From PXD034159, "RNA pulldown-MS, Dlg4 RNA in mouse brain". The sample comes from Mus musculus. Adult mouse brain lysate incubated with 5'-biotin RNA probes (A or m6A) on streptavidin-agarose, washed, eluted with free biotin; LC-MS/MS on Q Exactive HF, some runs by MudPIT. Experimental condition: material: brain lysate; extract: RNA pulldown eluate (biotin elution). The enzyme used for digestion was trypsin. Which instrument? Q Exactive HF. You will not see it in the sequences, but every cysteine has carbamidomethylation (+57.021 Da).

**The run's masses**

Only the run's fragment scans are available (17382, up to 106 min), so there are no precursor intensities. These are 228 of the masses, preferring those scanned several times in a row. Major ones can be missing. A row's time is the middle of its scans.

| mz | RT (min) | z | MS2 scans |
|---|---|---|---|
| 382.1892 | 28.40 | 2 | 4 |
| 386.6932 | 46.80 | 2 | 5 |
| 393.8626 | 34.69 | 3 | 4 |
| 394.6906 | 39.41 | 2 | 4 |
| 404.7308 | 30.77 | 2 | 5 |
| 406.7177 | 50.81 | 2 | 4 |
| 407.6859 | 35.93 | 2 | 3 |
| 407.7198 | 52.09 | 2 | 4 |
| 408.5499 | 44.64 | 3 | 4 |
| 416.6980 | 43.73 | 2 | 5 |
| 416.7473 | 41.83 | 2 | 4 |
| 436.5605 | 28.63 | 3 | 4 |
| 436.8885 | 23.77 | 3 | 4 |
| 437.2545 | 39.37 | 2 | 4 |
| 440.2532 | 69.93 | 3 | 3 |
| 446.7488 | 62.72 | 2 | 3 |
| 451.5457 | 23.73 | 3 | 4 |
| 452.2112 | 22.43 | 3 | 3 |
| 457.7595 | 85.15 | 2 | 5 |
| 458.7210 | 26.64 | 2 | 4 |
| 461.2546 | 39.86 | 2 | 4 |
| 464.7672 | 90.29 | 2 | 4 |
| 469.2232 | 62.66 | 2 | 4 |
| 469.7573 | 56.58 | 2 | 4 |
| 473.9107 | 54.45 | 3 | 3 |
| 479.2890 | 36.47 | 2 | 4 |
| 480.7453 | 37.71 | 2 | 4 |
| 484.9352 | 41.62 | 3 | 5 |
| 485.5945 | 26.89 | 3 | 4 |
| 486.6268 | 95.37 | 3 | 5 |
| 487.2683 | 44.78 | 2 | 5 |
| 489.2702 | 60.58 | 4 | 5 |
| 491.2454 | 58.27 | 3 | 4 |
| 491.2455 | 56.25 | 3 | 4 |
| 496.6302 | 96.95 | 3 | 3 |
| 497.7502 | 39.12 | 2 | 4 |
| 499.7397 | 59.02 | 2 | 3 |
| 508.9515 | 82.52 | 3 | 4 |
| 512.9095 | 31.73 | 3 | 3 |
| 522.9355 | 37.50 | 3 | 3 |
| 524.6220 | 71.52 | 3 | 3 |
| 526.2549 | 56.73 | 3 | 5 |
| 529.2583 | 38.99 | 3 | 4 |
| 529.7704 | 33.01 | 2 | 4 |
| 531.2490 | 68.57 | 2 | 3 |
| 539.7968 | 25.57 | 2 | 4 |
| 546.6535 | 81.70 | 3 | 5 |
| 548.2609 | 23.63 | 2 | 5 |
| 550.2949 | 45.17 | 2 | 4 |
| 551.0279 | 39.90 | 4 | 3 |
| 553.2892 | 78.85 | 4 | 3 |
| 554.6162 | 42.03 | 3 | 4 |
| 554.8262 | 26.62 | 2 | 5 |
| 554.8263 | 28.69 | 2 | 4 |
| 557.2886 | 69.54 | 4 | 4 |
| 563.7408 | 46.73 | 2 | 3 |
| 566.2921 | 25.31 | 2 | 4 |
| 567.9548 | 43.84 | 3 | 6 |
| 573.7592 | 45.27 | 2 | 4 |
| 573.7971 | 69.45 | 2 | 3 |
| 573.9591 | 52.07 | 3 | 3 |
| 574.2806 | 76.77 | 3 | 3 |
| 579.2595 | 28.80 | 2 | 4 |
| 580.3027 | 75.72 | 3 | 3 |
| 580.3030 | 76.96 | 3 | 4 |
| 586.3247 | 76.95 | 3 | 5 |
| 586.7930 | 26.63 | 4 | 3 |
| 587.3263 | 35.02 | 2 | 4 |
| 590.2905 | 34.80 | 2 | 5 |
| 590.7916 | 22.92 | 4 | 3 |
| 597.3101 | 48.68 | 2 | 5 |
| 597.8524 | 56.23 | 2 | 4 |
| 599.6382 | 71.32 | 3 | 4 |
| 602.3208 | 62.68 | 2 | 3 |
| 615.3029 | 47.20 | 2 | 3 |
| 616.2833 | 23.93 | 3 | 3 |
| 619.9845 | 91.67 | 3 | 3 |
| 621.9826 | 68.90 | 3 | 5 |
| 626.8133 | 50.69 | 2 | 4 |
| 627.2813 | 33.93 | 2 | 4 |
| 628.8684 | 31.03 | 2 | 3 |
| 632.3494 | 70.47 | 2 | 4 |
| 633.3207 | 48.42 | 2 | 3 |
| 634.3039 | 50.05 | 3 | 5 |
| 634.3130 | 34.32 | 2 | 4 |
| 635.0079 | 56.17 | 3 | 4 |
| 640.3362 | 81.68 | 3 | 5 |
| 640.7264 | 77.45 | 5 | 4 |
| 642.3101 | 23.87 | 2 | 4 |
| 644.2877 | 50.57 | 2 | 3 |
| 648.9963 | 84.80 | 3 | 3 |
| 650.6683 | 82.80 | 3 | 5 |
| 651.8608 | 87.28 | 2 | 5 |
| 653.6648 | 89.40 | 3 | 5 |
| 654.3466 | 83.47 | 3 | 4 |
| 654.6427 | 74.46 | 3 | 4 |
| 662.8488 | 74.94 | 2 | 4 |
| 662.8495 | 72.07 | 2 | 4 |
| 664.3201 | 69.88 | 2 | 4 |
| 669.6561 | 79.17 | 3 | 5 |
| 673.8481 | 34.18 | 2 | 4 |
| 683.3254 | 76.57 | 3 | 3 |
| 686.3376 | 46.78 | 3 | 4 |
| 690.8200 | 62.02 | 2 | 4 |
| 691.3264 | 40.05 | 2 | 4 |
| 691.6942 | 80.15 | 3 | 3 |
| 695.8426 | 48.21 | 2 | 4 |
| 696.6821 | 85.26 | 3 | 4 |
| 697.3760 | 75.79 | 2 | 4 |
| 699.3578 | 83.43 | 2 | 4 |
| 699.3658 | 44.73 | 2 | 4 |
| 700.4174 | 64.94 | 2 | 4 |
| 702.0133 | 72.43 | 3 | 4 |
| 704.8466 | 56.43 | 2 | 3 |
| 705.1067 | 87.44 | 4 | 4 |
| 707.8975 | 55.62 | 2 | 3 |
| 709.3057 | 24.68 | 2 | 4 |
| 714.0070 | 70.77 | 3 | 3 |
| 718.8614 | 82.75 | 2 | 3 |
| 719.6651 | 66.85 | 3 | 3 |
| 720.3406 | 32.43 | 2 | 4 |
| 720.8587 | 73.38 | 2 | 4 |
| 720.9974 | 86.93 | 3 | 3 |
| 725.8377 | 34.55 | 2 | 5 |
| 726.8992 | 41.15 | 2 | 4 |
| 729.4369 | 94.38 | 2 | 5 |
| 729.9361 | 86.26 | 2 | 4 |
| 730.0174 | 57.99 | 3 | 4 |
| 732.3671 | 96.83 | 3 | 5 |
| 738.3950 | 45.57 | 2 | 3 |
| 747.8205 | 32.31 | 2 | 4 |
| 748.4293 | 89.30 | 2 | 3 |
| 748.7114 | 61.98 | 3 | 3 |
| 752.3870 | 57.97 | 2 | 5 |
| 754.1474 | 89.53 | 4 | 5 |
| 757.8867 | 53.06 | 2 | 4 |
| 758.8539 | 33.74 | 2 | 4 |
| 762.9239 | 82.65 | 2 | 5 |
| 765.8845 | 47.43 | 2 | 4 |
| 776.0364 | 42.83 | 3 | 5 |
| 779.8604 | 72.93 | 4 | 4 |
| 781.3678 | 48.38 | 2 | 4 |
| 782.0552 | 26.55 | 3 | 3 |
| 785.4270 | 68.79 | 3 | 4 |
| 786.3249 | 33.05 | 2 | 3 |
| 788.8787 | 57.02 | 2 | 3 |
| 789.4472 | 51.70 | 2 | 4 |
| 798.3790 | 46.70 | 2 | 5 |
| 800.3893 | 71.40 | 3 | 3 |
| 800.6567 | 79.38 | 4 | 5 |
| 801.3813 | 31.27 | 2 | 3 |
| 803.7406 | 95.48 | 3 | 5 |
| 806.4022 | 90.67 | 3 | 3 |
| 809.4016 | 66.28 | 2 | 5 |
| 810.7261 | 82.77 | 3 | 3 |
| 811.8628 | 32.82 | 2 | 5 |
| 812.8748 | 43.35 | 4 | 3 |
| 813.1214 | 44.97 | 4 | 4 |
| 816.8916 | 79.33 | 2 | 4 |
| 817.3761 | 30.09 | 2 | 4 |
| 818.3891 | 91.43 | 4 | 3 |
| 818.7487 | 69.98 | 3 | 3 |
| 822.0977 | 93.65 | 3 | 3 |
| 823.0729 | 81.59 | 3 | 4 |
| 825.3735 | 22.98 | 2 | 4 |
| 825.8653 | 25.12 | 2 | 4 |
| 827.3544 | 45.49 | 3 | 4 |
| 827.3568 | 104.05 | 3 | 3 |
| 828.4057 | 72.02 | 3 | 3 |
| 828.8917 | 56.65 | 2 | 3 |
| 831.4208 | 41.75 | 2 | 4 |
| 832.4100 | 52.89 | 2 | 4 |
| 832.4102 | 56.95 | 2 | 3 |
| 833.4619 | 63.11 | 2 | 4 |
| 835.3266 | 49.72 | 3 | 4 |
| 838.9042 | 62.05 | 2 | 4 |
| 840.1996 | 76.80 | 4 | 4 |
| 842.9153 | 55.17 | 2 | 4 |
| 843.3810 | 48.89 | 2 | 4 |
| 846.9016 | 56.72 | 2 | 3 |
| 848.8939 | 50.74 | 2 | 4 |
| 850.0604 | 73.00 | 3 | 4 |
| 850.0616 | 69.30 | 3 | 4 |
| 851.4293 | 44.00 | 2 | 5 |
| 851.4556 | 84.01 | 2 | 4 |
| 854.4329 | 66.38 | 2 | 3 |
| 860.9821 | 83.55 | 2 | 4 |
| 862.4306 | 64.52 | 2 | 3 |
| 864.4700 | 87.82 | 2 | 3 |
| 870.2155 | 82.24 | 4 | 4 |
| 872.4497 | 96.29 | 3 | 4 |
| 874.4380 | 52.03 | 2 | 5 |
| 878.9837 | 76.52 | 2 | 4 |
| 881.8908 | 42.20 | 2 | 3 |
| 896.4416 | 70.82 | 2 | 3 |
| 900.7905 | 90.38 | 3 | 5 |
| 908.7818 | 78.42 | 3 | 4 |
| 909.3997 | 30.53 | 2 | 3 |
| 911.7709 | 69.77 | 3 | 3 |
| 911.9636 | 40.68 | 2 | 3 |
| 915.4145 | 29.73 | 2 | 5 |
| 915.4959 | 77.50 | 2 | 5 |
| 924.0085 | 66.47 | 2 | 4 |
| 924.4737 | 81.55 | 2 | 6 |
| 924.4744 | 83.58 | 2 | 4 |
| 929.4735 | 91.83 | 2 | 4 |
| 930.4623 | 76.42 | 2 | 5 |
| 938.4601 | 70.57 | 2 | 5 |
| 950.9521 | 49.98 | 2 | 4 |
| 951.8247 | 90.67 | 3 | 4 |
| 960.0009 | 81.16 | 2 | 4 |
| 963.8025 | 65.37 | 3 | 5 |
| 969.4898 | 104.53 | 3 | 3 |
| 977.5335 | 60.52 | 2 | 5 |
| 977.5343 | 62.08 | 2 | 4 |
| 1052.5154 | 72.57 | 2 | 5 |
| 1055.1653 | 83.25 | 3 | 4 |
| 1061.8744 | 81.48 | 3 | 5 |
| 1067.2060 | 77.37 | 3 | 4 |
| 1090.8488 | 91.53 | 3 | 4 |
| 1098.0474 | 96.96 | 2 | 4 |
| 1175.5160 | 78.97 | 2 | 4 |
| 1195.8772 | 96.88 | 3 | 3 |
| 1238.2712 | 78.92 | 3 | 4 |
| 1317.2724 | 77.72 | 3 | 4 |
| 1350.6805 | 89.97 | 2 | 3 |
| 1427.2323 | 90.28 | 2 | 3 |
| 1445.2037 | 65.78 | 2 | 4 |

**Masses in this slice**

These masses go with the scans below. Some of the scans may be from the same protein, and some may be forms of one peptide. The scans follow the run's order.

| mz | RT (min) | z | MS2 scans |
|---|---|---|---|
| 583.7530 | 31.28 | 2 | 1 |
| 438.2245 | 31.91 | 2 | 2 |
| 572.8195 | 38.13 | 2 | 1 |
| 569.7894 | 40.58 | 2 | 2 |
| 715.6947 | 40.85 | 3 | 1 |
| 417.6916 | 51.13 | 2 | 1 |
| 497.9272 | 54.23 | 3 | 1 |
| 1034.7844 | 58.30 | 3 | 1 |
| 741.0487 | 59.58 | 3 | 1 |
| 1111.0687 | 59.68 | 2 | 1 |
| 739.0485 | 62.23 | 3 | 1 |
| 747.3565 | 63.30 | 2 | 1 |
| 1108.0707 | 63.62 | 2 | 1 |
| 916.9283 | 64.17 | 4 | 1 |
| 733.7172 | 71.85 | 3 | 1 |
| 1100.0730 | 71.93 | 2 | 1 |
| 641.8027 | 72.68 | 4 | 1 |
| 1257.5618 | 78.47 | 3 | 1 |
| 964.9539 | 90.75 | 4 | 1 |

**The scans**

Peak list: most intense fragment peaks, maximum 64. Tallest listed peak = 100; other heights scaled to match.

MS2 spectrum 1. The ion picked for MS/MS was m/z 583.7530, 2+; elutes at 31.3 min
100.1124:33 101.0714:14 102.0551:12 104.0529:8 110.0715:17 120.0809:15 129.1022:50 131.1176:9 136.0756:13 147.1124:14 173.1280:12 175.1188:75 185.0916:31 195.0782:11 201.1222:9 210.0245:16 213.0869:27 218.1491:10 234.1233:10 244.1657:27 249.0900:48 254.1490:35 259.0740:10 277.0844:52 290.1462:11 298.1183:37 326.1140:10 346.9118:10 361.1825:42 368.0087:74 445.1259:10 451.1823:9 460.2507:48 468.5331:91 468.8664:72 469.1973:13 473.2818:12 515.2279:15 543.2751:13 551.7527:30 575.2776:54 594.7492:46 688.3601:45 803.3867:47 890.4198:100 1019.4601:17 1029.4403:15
Assignments:
ion	m/z
y1	175.1188
y2	290.1462
y3	361.1825
y4	460.2507
y5	575.2776
y6	688.3601
y7	803.3867
y8	890.4198
y9	1019.4601
b2	277.0844
b2-CH4SO	213.0869
b2-H2O	259.0740
a2	249.0900
p-CH4SO^2+	551.7527
imm. E	102.0551
imm. M	104.0529
What it could be:
1) M(ox)ESDLDVADR (confident)
From: Synaptosomal-associated protein 47 (Snap47, Q8R570)

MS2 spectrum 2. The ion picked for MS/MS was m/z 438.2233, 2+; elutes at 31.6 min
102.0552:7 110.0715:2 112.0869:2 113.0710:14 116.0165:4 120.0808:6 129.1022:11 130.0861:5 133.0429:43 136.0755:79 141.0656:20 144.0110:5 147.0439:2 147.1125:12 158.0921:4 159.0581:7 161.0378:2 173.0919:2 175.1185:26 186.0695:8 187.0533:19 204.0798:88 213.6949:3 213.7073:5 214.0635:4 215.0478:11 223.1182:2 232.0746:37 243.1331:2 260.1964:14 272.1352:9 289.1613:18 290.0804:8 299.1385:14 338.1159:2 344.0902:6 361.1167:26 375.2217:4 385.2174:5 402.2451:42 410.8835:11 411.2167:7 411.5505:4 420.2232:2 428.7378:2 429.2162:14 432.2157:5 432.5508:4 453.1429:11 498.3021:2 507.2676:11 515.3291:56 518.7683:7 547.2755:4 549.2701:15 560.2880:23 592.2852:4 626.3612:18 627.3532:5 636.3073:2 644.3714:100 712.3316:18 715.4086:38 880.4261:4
Assignments:
ion	m/z
y1	175.1185
y2	289.1613
y3	402.2451
y4	515.3291
y5	644.3714
y6	715.4086
b2	232.0746
b3	361.1167
y1-NH3	158.0921
y2-NH3	272.1352
y3-NH3	385.2174
y4-NH3	498.3021
y5-H2O	626.3612
b2-H2O	214.0635
a1	133.0429
a2	204.0798
p-H2O^2+	429.2162
EL internal	243.1331
imm. E	102.0552
imm. R-NH3	112.0869
What it could be:
1) CAELLNR (confident)
From: tRNA-dihydrouridine(47) synthase [NAD(P)(+)]-like (Dus3l, Q91XI1)

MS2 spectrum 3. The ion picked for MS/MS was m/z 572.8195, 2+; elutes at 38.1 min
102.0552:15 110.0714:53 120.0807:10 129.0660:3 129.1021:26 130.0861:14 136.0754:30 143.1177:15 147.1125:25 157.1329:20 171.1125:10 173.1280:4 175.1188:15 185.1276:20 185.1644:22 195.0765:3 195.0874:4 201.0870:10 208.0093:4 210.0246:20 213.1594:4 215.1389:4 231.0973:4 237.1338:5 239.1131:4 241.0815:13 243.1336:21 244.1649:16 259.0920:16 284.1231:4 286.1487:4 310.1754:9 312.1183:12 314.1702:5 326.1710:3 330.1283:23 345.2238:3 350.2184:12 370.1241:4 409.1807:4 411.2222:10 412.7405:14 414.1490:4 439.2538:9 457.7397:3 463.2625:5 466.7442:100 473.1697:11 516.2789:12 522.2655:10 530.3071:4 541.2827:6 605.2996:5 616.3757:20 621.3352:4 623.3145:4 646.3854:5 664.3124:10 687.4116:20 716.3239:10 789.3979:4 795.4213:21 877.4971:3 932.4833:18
Assignments:
ion	m/z
y1	147.1125
y2	310.1754
y3	411.2222
y7	795.4213
y8	932.4833
y8^2+	466.7442
y9^2+	516.2789
b2	213.1594
b3	350.2184
b5	522.2655
b6	621.3352
y1-H2O	129.1021
y1-NH3	130.0861
y8-H2O^2+	457.7397
a2	185.1644
HG internal	195.0874
LT internal	215.1389
VH internal	237.1338
VHGD internal	409.1807
imm. H	110.0714
imm. Y	136.0754
What it could be:
1) IVHGDVLTYK (confident)
From: Dimethyladenosine transferase 1, mitochondrial (Tfb1m, Q8JZM0)

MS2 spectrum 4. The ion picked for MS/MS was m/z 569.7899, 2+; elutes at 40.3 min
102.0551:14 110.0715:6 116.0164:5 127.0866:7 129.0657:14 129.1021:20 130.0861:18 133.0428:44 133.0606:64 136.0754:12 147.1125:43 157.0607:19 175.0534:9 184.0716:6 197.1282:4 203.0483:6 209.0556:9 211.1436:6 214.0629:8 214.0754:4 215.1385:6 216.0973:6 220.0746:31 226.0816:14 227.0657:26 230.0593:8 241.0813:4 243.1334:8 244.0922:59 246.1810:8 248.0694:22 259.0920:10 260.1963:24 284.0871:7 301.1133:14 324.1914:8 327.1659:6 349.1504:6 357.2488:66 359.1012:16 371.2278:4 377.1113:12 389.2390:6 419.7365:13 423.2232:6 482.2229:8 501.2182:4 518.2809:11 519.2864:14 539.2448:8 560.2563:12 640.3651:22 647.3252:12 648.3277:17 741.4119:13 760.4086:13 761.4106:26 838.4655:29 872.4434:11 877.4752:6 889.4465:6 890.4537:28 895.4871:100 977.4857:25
Assignments:
ion	m/z
y1	147.1125
y2	260.1963
y3	357.2488
y6	640.3651
y7	741.4119
y8	838.4655
y8^2+	419.7365
y9	895.4871
b2	244.0922
b3	301.1133
y1-H2O	129.1021
y1-NH3	130.0861
y9-H2O	877.4752
b2-H2O	226.0816
b2-NH3	227.0657
b3-NH3	284.0871
a2	216.0973
PL internal	211.1436
GPTA internal	327.1659
PDPL internal	423.2232
PTAPD internal	482.2229
What it could be:
1) DQGPTAPDPLK (confident)
From: Microtubule-associated protein 6 (Map6, Q7TSJ2)

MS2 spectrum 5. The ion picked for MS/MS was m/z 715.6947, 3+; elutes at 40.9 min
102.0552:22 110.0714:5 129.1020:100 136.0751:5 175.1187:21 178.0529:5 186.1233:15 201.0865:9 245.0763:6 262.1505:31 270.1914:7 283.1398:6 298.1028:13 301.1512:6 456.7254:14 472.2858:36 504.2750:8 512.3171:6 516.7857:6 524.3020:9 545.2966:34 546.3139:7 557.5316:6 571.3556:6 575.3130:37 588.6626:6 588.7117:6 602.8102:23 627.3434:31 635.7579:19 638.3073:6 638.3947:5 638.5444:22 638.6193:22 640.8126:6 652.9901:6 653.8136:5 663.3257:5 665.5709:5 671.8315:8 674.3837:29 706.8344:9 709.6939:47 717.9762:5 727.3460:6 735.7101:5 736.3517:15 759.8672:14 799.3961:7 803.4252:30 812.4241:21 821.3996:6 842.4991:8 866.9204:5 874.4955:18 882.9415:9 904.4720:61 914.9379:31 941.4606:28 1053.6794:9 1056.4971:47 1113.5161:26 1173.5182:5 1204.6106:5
Assignments:
ion	m/z
y1	175.1187
y2	262.1505
y4	504.2750
y5	575.3130
y6	674.3837
y7	803.4252
y8	904.4720
y9^2+	516.7857
y10^2+	545.2966
y11	1204.6106
y11^2+	602.8102
y14^2+	759.8672
b2	270.1914
b4	512.3171
b5	627.3434
b7	812.4241
b8	941.4606
b9	1056.4971
b10	1113.5161
b12^2+	671.8315
b13^2+	736.3517
b15^2+	821.3996
b13-H2O^2+	727.3460
p-H2O^3+	709.6939
GK internal	186.1233
ED internal	245.0763
N(deam)GK internal	301.1512
imm. E	102.0552
What it could be:
1) IRLEDGQEN(deam)GKTEVAIESR (confident)
From: tRNA-dihydrouridine(47) synthase [NAD(P)(+)]-like (Dus3l, Q91XI1)

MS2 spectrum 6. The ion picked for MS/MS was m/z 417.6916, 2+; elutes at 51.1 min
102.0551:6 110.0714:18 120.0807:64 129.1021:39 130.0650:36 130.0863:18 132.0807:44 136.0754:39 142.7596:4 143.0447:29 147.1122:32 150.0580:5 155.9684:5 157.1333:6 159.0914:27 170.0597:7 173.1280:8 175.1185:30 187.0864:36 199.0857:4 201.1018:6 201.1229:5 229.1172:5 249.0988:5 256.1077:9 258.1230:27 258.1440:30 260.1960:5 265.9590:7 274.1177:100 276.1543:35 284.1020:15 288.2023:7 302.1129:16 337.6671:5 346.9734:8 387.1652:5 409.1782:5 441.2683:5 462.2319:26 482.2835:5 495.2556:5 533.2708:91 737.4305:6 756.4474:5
Assignments: no assignments
What it could be: unidentified

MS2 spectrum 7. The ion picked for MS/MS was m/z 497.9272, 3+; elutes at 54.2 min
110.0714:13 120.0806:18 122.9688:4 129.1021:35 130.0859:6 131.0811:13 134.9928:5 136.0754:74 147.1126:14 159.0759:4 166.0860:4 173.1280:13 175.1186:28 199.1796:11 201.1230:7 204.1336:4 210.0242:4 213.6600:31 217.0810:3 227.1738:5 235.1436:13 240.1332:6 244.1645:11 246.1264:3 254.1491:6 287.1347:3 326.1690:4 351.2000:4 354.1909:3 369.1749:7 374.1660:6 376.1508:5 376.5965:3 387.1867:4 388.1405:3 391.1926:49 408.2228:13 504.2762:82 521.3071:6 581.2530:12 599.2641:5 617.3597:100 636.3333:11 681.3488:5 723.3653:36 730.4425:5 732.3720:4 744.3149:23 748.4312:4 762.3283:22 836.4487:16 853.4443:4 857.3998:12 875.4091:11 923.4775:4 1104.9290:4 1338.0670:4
Assignments:
ion	m/z
y1	175.1186
y3	391.1926
y4	504.2762
y5	617.3597
y6	730.4425
b3	387.1867
b5	599.2641
b6	762.3283
b7	875.4091
y2-NH3	287.1347
y3-NH3	374.1660
b2-H2O	240.1332
b3-H2O	369.1749
b5-H2O	581.2530
b6-H2O	744.3149
b7-H2O	857.3998
LS-CO internal	173.1280
IL-CO internal	199.1796
LS internal	201.1230
SE internal	217.0810
IL internal	227.1738
PDY internal	376.1508
imm. Y	136.0754
What it could be:
1) EKEPDYILLSER (confident)
From: Double-stranded RNA-binding protein Staufen homolog 2 (Stau2, Q8CJ67)

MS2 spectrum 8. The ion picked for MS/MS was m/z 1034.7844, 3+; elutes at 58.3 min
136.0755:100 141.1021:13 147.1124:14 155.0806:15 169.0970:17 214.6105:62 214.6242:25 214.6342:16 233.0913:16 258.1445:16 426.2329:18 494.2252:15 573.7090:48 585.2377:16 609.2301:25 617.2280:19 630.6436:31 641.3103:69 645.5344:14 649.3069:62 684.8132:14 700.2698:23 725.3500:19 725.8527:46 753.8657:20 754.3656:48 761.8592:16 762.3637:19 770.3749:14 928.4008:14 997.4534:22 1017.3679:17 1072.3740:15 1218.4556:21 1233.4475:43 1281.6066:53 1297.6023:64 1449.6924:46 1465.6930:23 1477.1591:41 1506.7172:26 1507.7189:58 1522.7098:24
Assignments:
ion	m/z
y1	147.1124
y4	494.2252
y6	770.3749
y11	1297.6023
y11^2+	649.3069
y12^2+	684.8132
y13	1465.6930
y14	1522.7098
y14^2+	761.8592
b5	585.2377
b6	700.2698
b9	1017.3679
b10^2+	573.7090
b11^2+	609.2301
y2-H2O	258.1445
imm. Y	136.0755
y14^2+ iso1	762.3637
What it could be:
1) NSM(ox)HVDMADEAYSIGPAPSQQSYLAM(ox)EK (probable)
From: Methylcrotonoyl-CoA carboxylase subunit alpha, mitochondrial (Mccc1, Q99MR8)

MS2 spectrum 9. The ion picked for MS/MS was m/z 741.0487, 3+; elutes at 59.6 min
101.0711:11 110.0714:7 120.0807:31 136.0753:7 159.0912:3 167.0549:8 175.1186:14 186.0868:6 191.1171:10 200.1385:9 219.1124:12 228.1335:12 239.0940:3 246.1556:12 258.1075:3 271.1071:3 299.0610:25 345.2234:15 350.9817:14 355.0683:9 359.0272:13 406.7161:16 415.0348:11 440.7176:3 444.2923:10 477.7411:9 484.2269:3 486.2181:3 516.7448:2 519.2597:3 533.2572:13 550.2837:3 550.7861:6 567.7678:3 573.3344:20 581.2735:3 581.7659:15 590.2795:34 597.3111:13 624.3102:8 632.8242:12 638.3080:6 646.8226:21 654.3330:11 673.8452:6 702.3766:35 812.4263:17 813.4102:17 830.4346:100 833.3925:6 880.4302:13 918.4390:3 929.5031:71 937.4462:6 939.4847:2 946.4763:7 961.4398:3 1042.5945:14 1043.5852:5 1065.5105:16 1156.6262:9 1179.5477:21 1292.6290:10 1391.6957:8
Assignments:
ion	m/z
y1	175.1186
y2	246.1556
y3	345.2234
y4	444.2923
y5	573.3344
y6	702.3766
y7	830.4346
y8	929.5031
y9	1042.5945
y10	1156.6262
b2	219.1124
b5	484.2269
b6	597.3111
b7	654.3330
b9	880.4302
b9^2+	440.7176
b10	937.4462
b11	1065.5105
b11^2+	533.2572
b12	1179.5477
b12^2+	590.2795
b13	1292.6290
b13^2+	646.8226
b14	1391.6957
y7-H2O	812.4263
y7-NH3	813.4102
y7-H2O^2+	406.7161
b12-H2O^2+	581.2735
b12-NH3^2+	581.7659
b13-NH3^2+	638.3080
a2	191.1171
GQ internal	186.0868
NL-CO internal	200.1385
NL internal	228.1335
QE internal	258.1075
VQEE internal	486.2181
imm. Q	101.0711
imm. H	110.0714
imm. F	120.0807
What it could be:
1) FAGAHLGPEGQNLVQEEVVAR (confident)
From: tRNA-dihydrouridine(47) synthase [NAD(P)(+)]-like (Dus3l, Q91XI1)

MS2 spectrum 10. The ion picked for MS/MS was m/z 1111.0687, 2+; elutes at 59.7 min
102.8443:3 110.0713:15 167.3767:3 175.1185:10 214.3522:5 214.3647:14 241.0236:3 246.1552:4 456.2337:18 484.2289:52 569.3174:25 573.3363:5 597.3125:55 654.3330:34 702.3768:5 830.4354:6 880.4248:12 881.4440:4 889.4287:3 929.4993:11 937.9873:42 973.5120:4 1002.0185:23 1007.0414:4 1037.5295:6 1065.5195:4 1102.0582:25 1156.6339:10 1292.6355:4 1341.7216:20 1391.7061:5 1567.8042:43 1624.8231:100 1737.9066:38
The same neutral mass as scan 9, in a different charge state and at about the same time. Shared peaks include scan 9's b14, y1, y2, y5, y6, y7, y8 and y10.
Assignments:
ion	m/z
y1	175.1185
y2	246.1552
y5	573.3363
y6	702.3768
y7	830.4354
y8	929.4993
y10	1156.6339
y12	1341.7216
y14	1567.8042
y15	1624.8231
y16	1737.9066
y17^2+	937.9873
y18^2+	973.5120
y19^2+	1002.0185
y20^2+	1037.5295
b5	484.2289
b6	597.3125
b7	654.3330
b9	880.4248
b11	1065.5195
b13	1292.6355
b14	1391.7061
b17^2+	889.4287
a5	456.2337
a6	569.3174
p-H2O^2+	1102.0582
imm. H	110.0713
What it could be:
1) FAGAHLGPEGQNLVQEEVVAR (confident)
From: tRNA-dihydrouridine(47) synthase [NAD(P)(+)]-like (Dus3l, Q91XI1)

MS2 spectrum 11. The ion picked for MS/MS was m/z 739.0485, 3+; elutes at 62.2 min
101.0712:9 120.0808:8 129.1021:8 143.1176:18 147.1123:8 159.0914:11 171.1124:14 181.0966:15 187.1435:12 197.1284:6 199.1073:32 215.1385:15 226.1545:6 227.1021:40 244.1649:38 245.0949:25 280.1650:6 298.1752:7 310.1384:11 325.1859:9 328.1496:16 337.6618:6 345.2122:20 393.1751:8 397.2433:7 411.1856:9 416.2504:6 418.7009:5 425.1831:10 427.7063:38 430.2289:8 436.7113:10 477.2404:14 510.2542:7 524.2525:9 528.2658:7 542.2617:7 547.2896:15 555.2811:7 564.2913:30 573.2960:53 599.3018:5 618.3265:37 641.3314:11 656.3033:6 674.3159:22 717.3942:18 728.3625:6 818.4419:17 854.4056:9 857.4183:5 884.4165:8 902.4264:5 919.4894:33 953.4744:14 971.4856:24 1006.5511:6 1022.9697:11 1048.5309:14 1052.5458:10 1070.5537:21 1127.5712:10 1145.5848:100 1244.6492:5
Assignments:
ion	m/z
y1	147.1123
y2	244.1649
y3	345.2122
y4	416.2504
y5	547.2896
y6	618.3265
y7	717.3942
y8	818.4419
y9	919.4894
y10	1048.5309
y11	1145.5848
y11^2+	573.2960
y12	1244.6492
b2	215.1385
b4	430.2289
b6	674.3159
b9	971.4856
b10	1070.5537
y1-H2O	129.1021
y2-H2O	226.1545
y11-H2O	1127.5712
y11-H2O^2+	564.2913
b2-H2O	197.1284
b3-H2O	325.1859
b5-NH3	510.2542
b6-H2O	656.3033
b8-H2O	854.4056
b9-H2O	953.4744
b10-CH4SO	1006.5511
b10-H2O	1052.5458
a2	187.1435
VA-CO internal	143.1176
VA internal	171.1124
PT-H2O internal	181.0966
PT internal	199.1073
PE internal	227.1021
PM(ox) internal	245.0949
PTV-H2O internal	280.1650
PTV internal	298.1752
PET-H2O internal	310.1384
PET internal	328.1496
PTVV internal	397.2433
PETTV internal	528.2658
PM(ox)PTV internal	542.2617
PETTVA internal	599.3018
PM(ox)PTVV internal	641.3314
imm. Q	101.0712
What it could be:
1) LTQSPM(ox)PTVVPETTVAMATPK (confident)
From: tRNA-dihydrouridine(47) synthase [NAD(P)(+)]-like (Dus3l, Q91XI1)

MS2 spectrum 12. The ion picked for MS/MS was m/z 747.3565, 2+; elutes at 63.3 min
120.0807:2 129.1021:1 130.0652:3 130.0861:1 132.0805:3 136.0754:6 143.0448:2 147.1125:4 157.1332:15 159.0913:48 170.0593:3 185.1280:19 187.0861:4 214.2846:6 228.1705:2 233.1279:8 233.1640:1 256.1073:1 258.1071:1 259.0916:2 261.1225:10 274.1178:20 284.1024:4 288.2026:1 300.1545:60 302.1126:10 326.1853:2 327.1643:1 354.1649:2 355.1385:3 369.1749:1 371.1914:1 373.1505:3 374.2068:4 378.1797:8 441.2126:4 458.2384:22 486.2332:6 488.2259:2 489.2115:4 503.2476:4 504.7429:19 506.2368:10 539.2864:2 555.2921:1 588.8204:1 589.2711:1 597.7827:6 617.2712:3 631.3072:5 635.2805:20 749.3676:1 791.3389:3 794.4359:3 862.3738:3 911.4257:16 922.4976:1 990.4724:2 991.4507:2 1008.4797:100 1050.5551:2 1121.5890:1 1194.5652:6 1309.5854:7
Assignments:
ion	m/z
y1	147.1125
y3	378.1797
y4	506.2368
y5	635.2805
y7	911.4257
y8	1008.4797
y8^2+	504.7429
y9	1194.5652
y9^2+	597.7827
y10	1309.5854
b2	185.1280
b3	300.1545
b4	486.2332
y1-H2O	129.1021
y1-NH3	130.0861
y4-H2O	488.2259
y4-NH3	489.2115
y5-H2O	617.2712
y8-H2O	990.4724
y8-NH3	991.4507
y9-NH3^2+	589.2711
a2	157.1332
a4	458.2384
PY-CO internal	233.1279
EQ internal	258.1071
PY internal	261.1225
DW-CO internal	274.1178
DW internal	302.1126
IEQ internal	371.1914
ADW internal	373.1505
PYI internal	374.2068
PYIE internal	503.2476
PYIEQ internal	631.3072
PYIEQC internal	791.3389
imm. Y	136.0754
imm. W	159.0913
What it could be:
1) LADWPYIEQCAK (confident)
From: tRNA-dihydrouridine(47) synthase [NAD(P)(+)]-like (Dus3l, Q91XI1)

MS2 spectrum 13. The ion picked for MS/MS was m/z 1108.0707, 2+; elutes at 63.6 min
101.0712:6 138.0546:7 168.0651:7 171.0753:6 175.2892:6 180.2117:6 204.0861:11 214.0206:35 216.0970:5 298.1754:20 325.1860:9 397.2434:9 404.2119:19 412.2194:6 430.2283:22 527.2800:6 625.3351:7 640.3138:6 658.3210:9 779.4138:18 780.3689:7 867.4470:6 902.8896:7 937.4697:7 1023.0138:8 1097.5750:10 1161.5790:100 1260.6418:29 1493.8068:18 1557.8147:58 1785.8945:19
Assignments:
ion	m/z
y11	1161.5790
y12	1260.6418
y15	1557.8147
y15^2+	779.4138
y17	1785.8945
b4	430.2283
b5	527.2800
b6	658.3210
y11-CH4SO	1097.5750
y15-CH4SO	1493.8068
b3-H2O	325.1860
b4-H2O	412.2194
b6-H2O	640.3138
b9-H2O	937.4697
QS internal	216.0970
PTV internal	298.1754
PTVV internal	397.2434
PMPTVV internal	625.3351
imm. Q	101.0712
What it could be:
1) LTQSPMPTVVPETTVAM(ox)ATPK (probable)
From: tRNA-dihydrouridine(47) synthase [NAD(P)(+)]-like (Dus3l, Q91XI1)

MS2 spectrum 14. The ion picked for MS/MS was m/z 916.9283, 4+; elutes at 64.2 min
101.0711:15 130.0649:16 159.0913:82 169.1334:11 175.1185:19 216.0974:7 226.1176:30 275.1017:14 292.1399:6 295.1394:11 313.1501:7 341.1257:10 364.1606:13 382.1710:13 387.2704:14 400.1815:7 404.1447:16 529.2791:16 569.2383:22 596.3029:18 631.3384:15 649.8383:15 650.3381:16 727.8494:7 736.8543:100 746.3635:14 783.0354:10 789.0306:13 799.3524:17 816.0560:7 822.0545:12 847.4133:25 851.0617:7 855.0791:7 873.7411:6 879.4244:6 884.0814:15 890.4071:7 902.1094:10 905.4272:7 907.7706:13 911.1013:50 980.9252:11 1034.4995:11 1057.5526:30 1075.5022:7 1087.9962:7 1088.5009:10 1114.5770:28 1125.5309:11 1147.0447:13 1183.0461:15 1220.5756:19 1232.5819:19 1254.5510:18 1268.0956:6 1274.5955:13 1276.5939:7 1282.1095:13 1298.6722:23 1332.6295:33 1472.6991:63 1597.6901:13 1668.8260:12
Assignments:
ion	m/z
y1	175.1185
y3	387.2704
y5	631.3384
y6	746.3635
y7	847.4133
y9	1057.5526
y9^2+	529.2791
y10	1114.5770
y11	1274.5955
y13	1472.6991
y13^2+	736.8543
y15	1668.8260
y19^2+	1034.4995
b11	1254.5510
b16	1597.6901
b16^2+	799.3524
y13-H2O^2+	727.8494
b6-NH3^2+	341.1257
b10-H2O^2+	569.2383
b22-H2O^2+	1087.9962
a1	101.0711
QS internal	216.0974
PQ internal	226.1176
PQS-H2O internal	295.1394
PQS internal	313.1501
PQSS internal	400.1815
PQSSPV internal	596.3029
b22-H2O^2+ iso1	1088.5009
What it could be:
1) QNSCHAQLDTVGGAGTPQSSPVPTCGPLTDEDVIR (probable)
From: tRNA-dihydrouridine(47) synthase [NAD(P)(+)]-like (Dus3l, Q91XI1)

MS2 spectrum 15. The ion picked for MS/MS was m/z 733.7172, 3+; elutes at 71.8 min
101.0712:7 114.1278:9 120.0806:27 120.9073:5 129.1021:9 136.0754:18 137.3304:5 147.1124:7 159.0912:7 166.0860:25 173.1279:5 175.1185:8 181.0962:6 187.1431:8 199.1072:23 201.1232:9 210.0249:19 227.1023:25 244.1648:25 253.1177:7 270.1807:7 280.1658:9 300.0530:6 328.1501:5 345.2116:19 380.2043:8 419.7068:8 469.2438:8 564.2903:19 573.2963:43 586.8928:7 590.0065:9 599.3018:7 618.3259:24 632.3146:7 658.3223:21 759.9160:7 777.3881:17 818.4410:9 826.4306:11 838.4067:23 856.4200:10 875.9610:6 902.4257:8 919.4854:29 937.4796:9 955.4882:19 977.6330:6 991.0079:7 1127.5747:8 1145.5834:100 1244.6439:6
Relative to scan 11, the neutral mass is about 15.99 Da lighter. Shared peaks include that scan's y2, y3, y6, y8, y9, y11, y11^2+ and y12. Moved by the same mass: scan 11's b6 to 658.3223, b9 to 955.4882.
Assignments:
ion	m/z
y1	147.1124
y2	244.1648
y3	345.2116
y6	618.3259
y8	818.4410
y9	919.4854
y11	1145.5834
y11^2+	573.2963
y12	1244.6439
b6	658.3223
b8	856.4200
b9	955.4882
y1-H2O	129.1021
y11-H2O	1127.5747
y11-H2O^2+	564.2903
b8-H2O	838.4067
b9-H2O	937.4796
a2	187.1431
TV-CO internal	173.1279
PT-H2O internal	181.0962
PT internal	199.1072
TV internal	201.1232
PE internal	227.1023
PET internal	328.1501
PETTVA internal	599.3018
imm. Q	101.0712
What it could be:
1) LTQSPMPTVVPETTVAMATPK (confident)
From: tRNA-dihydrouridine(47) synthase [NAD(P)(+)]-like (Dus3l, Q91XI1)

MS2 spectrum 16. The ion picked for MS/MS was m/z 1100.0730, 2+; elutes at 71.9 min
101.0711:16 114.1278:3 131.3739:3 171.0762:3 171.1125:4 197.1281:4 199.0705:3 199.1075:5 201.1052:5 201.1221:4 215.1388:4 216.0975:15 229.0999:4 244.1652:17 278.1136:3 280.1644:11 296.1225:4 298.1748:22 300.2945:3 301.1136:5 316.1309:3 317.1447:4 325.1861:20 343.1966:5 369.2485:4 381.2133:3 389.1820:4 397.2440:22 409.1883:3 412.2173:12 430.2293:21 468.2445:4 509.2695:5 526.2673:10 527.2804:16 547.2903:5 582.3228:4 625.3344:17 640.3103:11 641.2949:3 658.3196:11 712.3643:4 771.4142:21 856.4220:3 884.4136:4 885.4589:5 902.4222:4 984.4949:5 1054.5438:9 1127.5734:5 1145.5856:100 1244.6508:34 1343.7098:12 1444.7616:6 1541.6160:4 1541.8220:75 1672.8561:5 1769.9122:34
The same neutral mass as scan 15, in a different charge state and at about the same time. Shared peaks include scan 15's b6, b8, y2, y11 and y12.
Assignments:
ion	m/z
y2	244.1652
y5	547.2903
y11	1145.5856
y12	1244.6508
y13	1343.7098
y14	1444.7616
y15	1541.8220
y15^2+	771.4142
y16	1672.8561
y17	1769.9122
y17^2+	885.4589
b2	215.1388
b3	343.1966
b4	430.2293
b5	527.2804
b6	658.3196
b8	856.4220
y11-H2O	1127.5734
y19-NH3^2+	984.4949
b2-H2O	197.1281
b3-H2O	325.1861
b4-H2O	412.2173
b5-H2O	509.2695
b6-H2O	640.3103
b6-NH3	641.2949
VA internal	171.1125
PT internal	199.1075
PM-CO internal	201.1052
TV internal	201.1221
QS internal	216.0975
PM internal	229.0999
PTV-H2O internal	280.1644
PTV internal	298.1748
SPM internal	316.1309
TQS internal	317.1447
PTVV internal	397.2440
PMPTV internal	526.2673
PMPTVV internal	625.3344
imm. Q	101.0711
What it could be:
1) LTQSPMPTVVPETTVAMATPK (confident)
From: tRNA-dihydrouridine(47) synthase [NAD(P)(+)]-like (Dus3l, Q91XI1)

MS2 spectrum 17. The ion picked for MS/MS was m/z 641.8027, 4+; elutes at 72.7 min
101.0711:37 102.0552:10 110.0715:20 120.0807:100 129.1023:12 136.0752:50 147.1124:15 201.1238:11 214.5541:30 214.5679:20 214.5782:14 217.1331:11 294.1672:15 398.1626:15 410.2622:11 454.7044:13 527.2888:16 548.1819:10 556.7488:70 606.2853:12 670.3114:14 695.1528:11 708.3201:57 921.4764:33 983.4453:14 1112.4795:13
Assignments:
ion	m/z
y1	147.1124
y6	708.3201
y9	983.4453
b2	294.1672
b6^2+	398.1626
b7^2+	454.7044
b9^2+	556.7488
b10^2+	606.2853
b11^2+	670.3114
y1-H2O	129.1023
imm. Q	101.0711
imm. E	102.0552
imm. H	110.0715
imm. F	120.0807
What it could be:
1) RHPCEDIFGVQLEGAFPDTM(ox)TK (probable)
From: tRNA-dihydrouridine(47) synthase [NAD(P)(+)]-like (Dus3l, Q91XI1)

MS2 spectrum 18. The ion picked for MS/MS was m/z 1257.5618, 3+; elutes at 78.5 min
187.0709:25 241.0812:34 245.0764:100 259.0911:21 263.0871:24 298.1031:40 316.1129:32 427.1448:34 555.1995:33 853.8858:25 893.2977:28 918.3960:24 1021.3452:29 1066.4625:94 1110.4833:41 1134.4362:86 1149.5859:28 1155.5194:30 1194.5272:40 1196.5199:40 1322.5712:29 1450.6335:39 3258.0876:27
Assignments: no assignments
What it could be: no peptide assigned

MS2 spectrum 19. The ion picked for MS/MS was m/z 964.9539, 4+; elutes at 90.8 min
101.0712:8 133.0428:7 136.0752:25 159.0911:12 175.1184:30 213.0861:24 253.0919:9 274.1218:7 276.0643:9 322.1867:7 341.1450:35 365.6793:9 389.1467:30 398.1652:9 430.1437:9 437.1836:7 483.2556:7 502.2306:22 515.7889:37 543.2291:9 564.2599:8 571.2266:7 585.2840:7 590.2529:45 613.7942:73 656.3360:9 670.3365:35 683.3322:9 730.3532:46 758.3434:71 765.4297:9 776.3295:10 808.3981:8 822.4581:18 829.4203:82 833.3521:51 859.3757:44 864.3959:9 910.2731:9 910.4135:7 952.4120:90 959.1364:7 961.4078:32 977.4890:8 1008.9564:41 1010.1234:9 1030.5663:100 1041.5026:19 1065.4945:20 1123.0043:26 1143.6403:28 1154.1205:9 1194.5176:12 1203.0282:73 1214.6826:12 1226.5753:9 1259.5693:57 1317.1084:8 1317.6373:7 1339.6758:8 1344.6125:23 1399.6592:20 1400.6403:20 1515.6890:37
Assignments:
ion	m/z
y1	175.1184
y5	590.2529
y6	776.3295
y7	833.3521
y8	961.4078
y13	1515.6890
y13^2+	758.3434
y15^2+	859.3757
y16^2+	952.4120
y17^2+	1008.9564
y18^2+	1065.4945
y19^2+	1123.0043
y20^2+	1203.0282
y21^2+	1259.5693
y23^2+	1344.6125
y26^3+	1010.1234
b6	730.3532
b6^2+	365.6793
b7	829.4203
b9	1041.5026
b10^2+	585.2840
b11	1226.5753
b11^2+	613.7942
b12	1339.6758
b12^2+	670.3365
b15^2+	864.3959
b17^2+	977.4890
y20-NH3^2+	1194.5176
y24-H2O^2+	1399.6592
PD internal	213.0861
LC internal	274.1218
CD internal	276.0643
PDQ internal	341.1450
LCD internal	389.1467
PDQG internal	398.1652
LLCD internal	502.2306
PDKDVQ internal	683.3322
imm. Q	101.0712
imm. C(cam)	133.0428
imm. W	159.0911
What it could be:
1) IM(ox)RPTDVPDQGLLCDLLWSDPDKDVQGWGENDR (confident)
From: Serine/threonine-protein phosphatase PP1-alpha catalytic subunit (Ppp1ca, P62137)

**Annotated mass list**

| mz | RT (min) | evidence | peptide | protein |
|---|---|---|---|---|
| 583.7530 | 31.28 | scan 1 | M(ox)ESDLDVADR | Snap47 |
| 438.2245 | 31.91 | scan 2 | CAELLNR | Dus3l |
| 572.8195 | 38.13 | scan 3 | IVHGDVLTYK | Tfb1m |
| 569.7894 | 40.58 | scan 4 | DQGPTAPDPLK | Map6 |
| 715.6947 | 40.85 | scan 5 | IRLEDGQEN(deam)GKTEVAIESR | Dus3l |
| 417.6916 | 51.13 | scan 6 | unknown | - |
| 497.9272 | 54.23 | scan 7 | EKEPDYILLSER | Stau2 |
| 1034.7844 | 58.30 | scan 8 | NSM(ox)HVDMADEAYSIGPAPSQQSYLAM(ox)EK | Mccc1 |
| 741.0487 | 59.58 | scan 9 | FAGAHLGPEGQNLVQEEVVAR | Dus3l |
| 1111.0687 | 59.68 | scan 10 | FAGAHLGPEGQNLVQEEVVAR | Dus3l |
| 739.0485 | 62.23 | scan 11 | LTQSPM(ox)PTVVPETTVAMATPK | Dus3l |
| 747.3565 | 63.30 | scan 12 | LADWPYIEQCAK | Dus3l |
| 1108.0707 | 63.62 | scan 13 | LTQSPMPTVVPETTVAM(ox)ATPK | Dus3l |
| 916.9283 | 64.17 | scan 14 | QNSCHAQLDTVGGAGTPQSSPVPTCGPLTDEDVIR | Dus3l |
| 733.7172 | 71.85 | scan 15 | LTQSPMPTVVPETTVAMATPK | Dus3l |
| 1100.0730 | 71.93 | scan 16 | LTQSPMPTVVPETTVAMATPK | Dus3l |
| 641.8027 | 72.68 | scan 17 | RHPCEDIFGVQLEGAFPDTM(ox)TK | Dus3l |
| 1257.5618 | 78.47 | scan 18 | unknown | - |
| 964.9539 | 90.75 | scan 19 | IM(ox)RPTDVPDQGLLCDLLWSDPDKDVQGWGENDR | Ppp1ca |

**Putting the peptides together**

- Scans 2, 5, 9, 10, 11, 12, 13, 14, 15, 16 and 17: 7 peptides of tRNA-dihydrouridine(47) synthase [NAD(P)(+)]-like (Dus3l, Q91XI1). These scans cover residues 66-84, 168-188, 224-279, 342-370 and 463-474 of its 637 residues.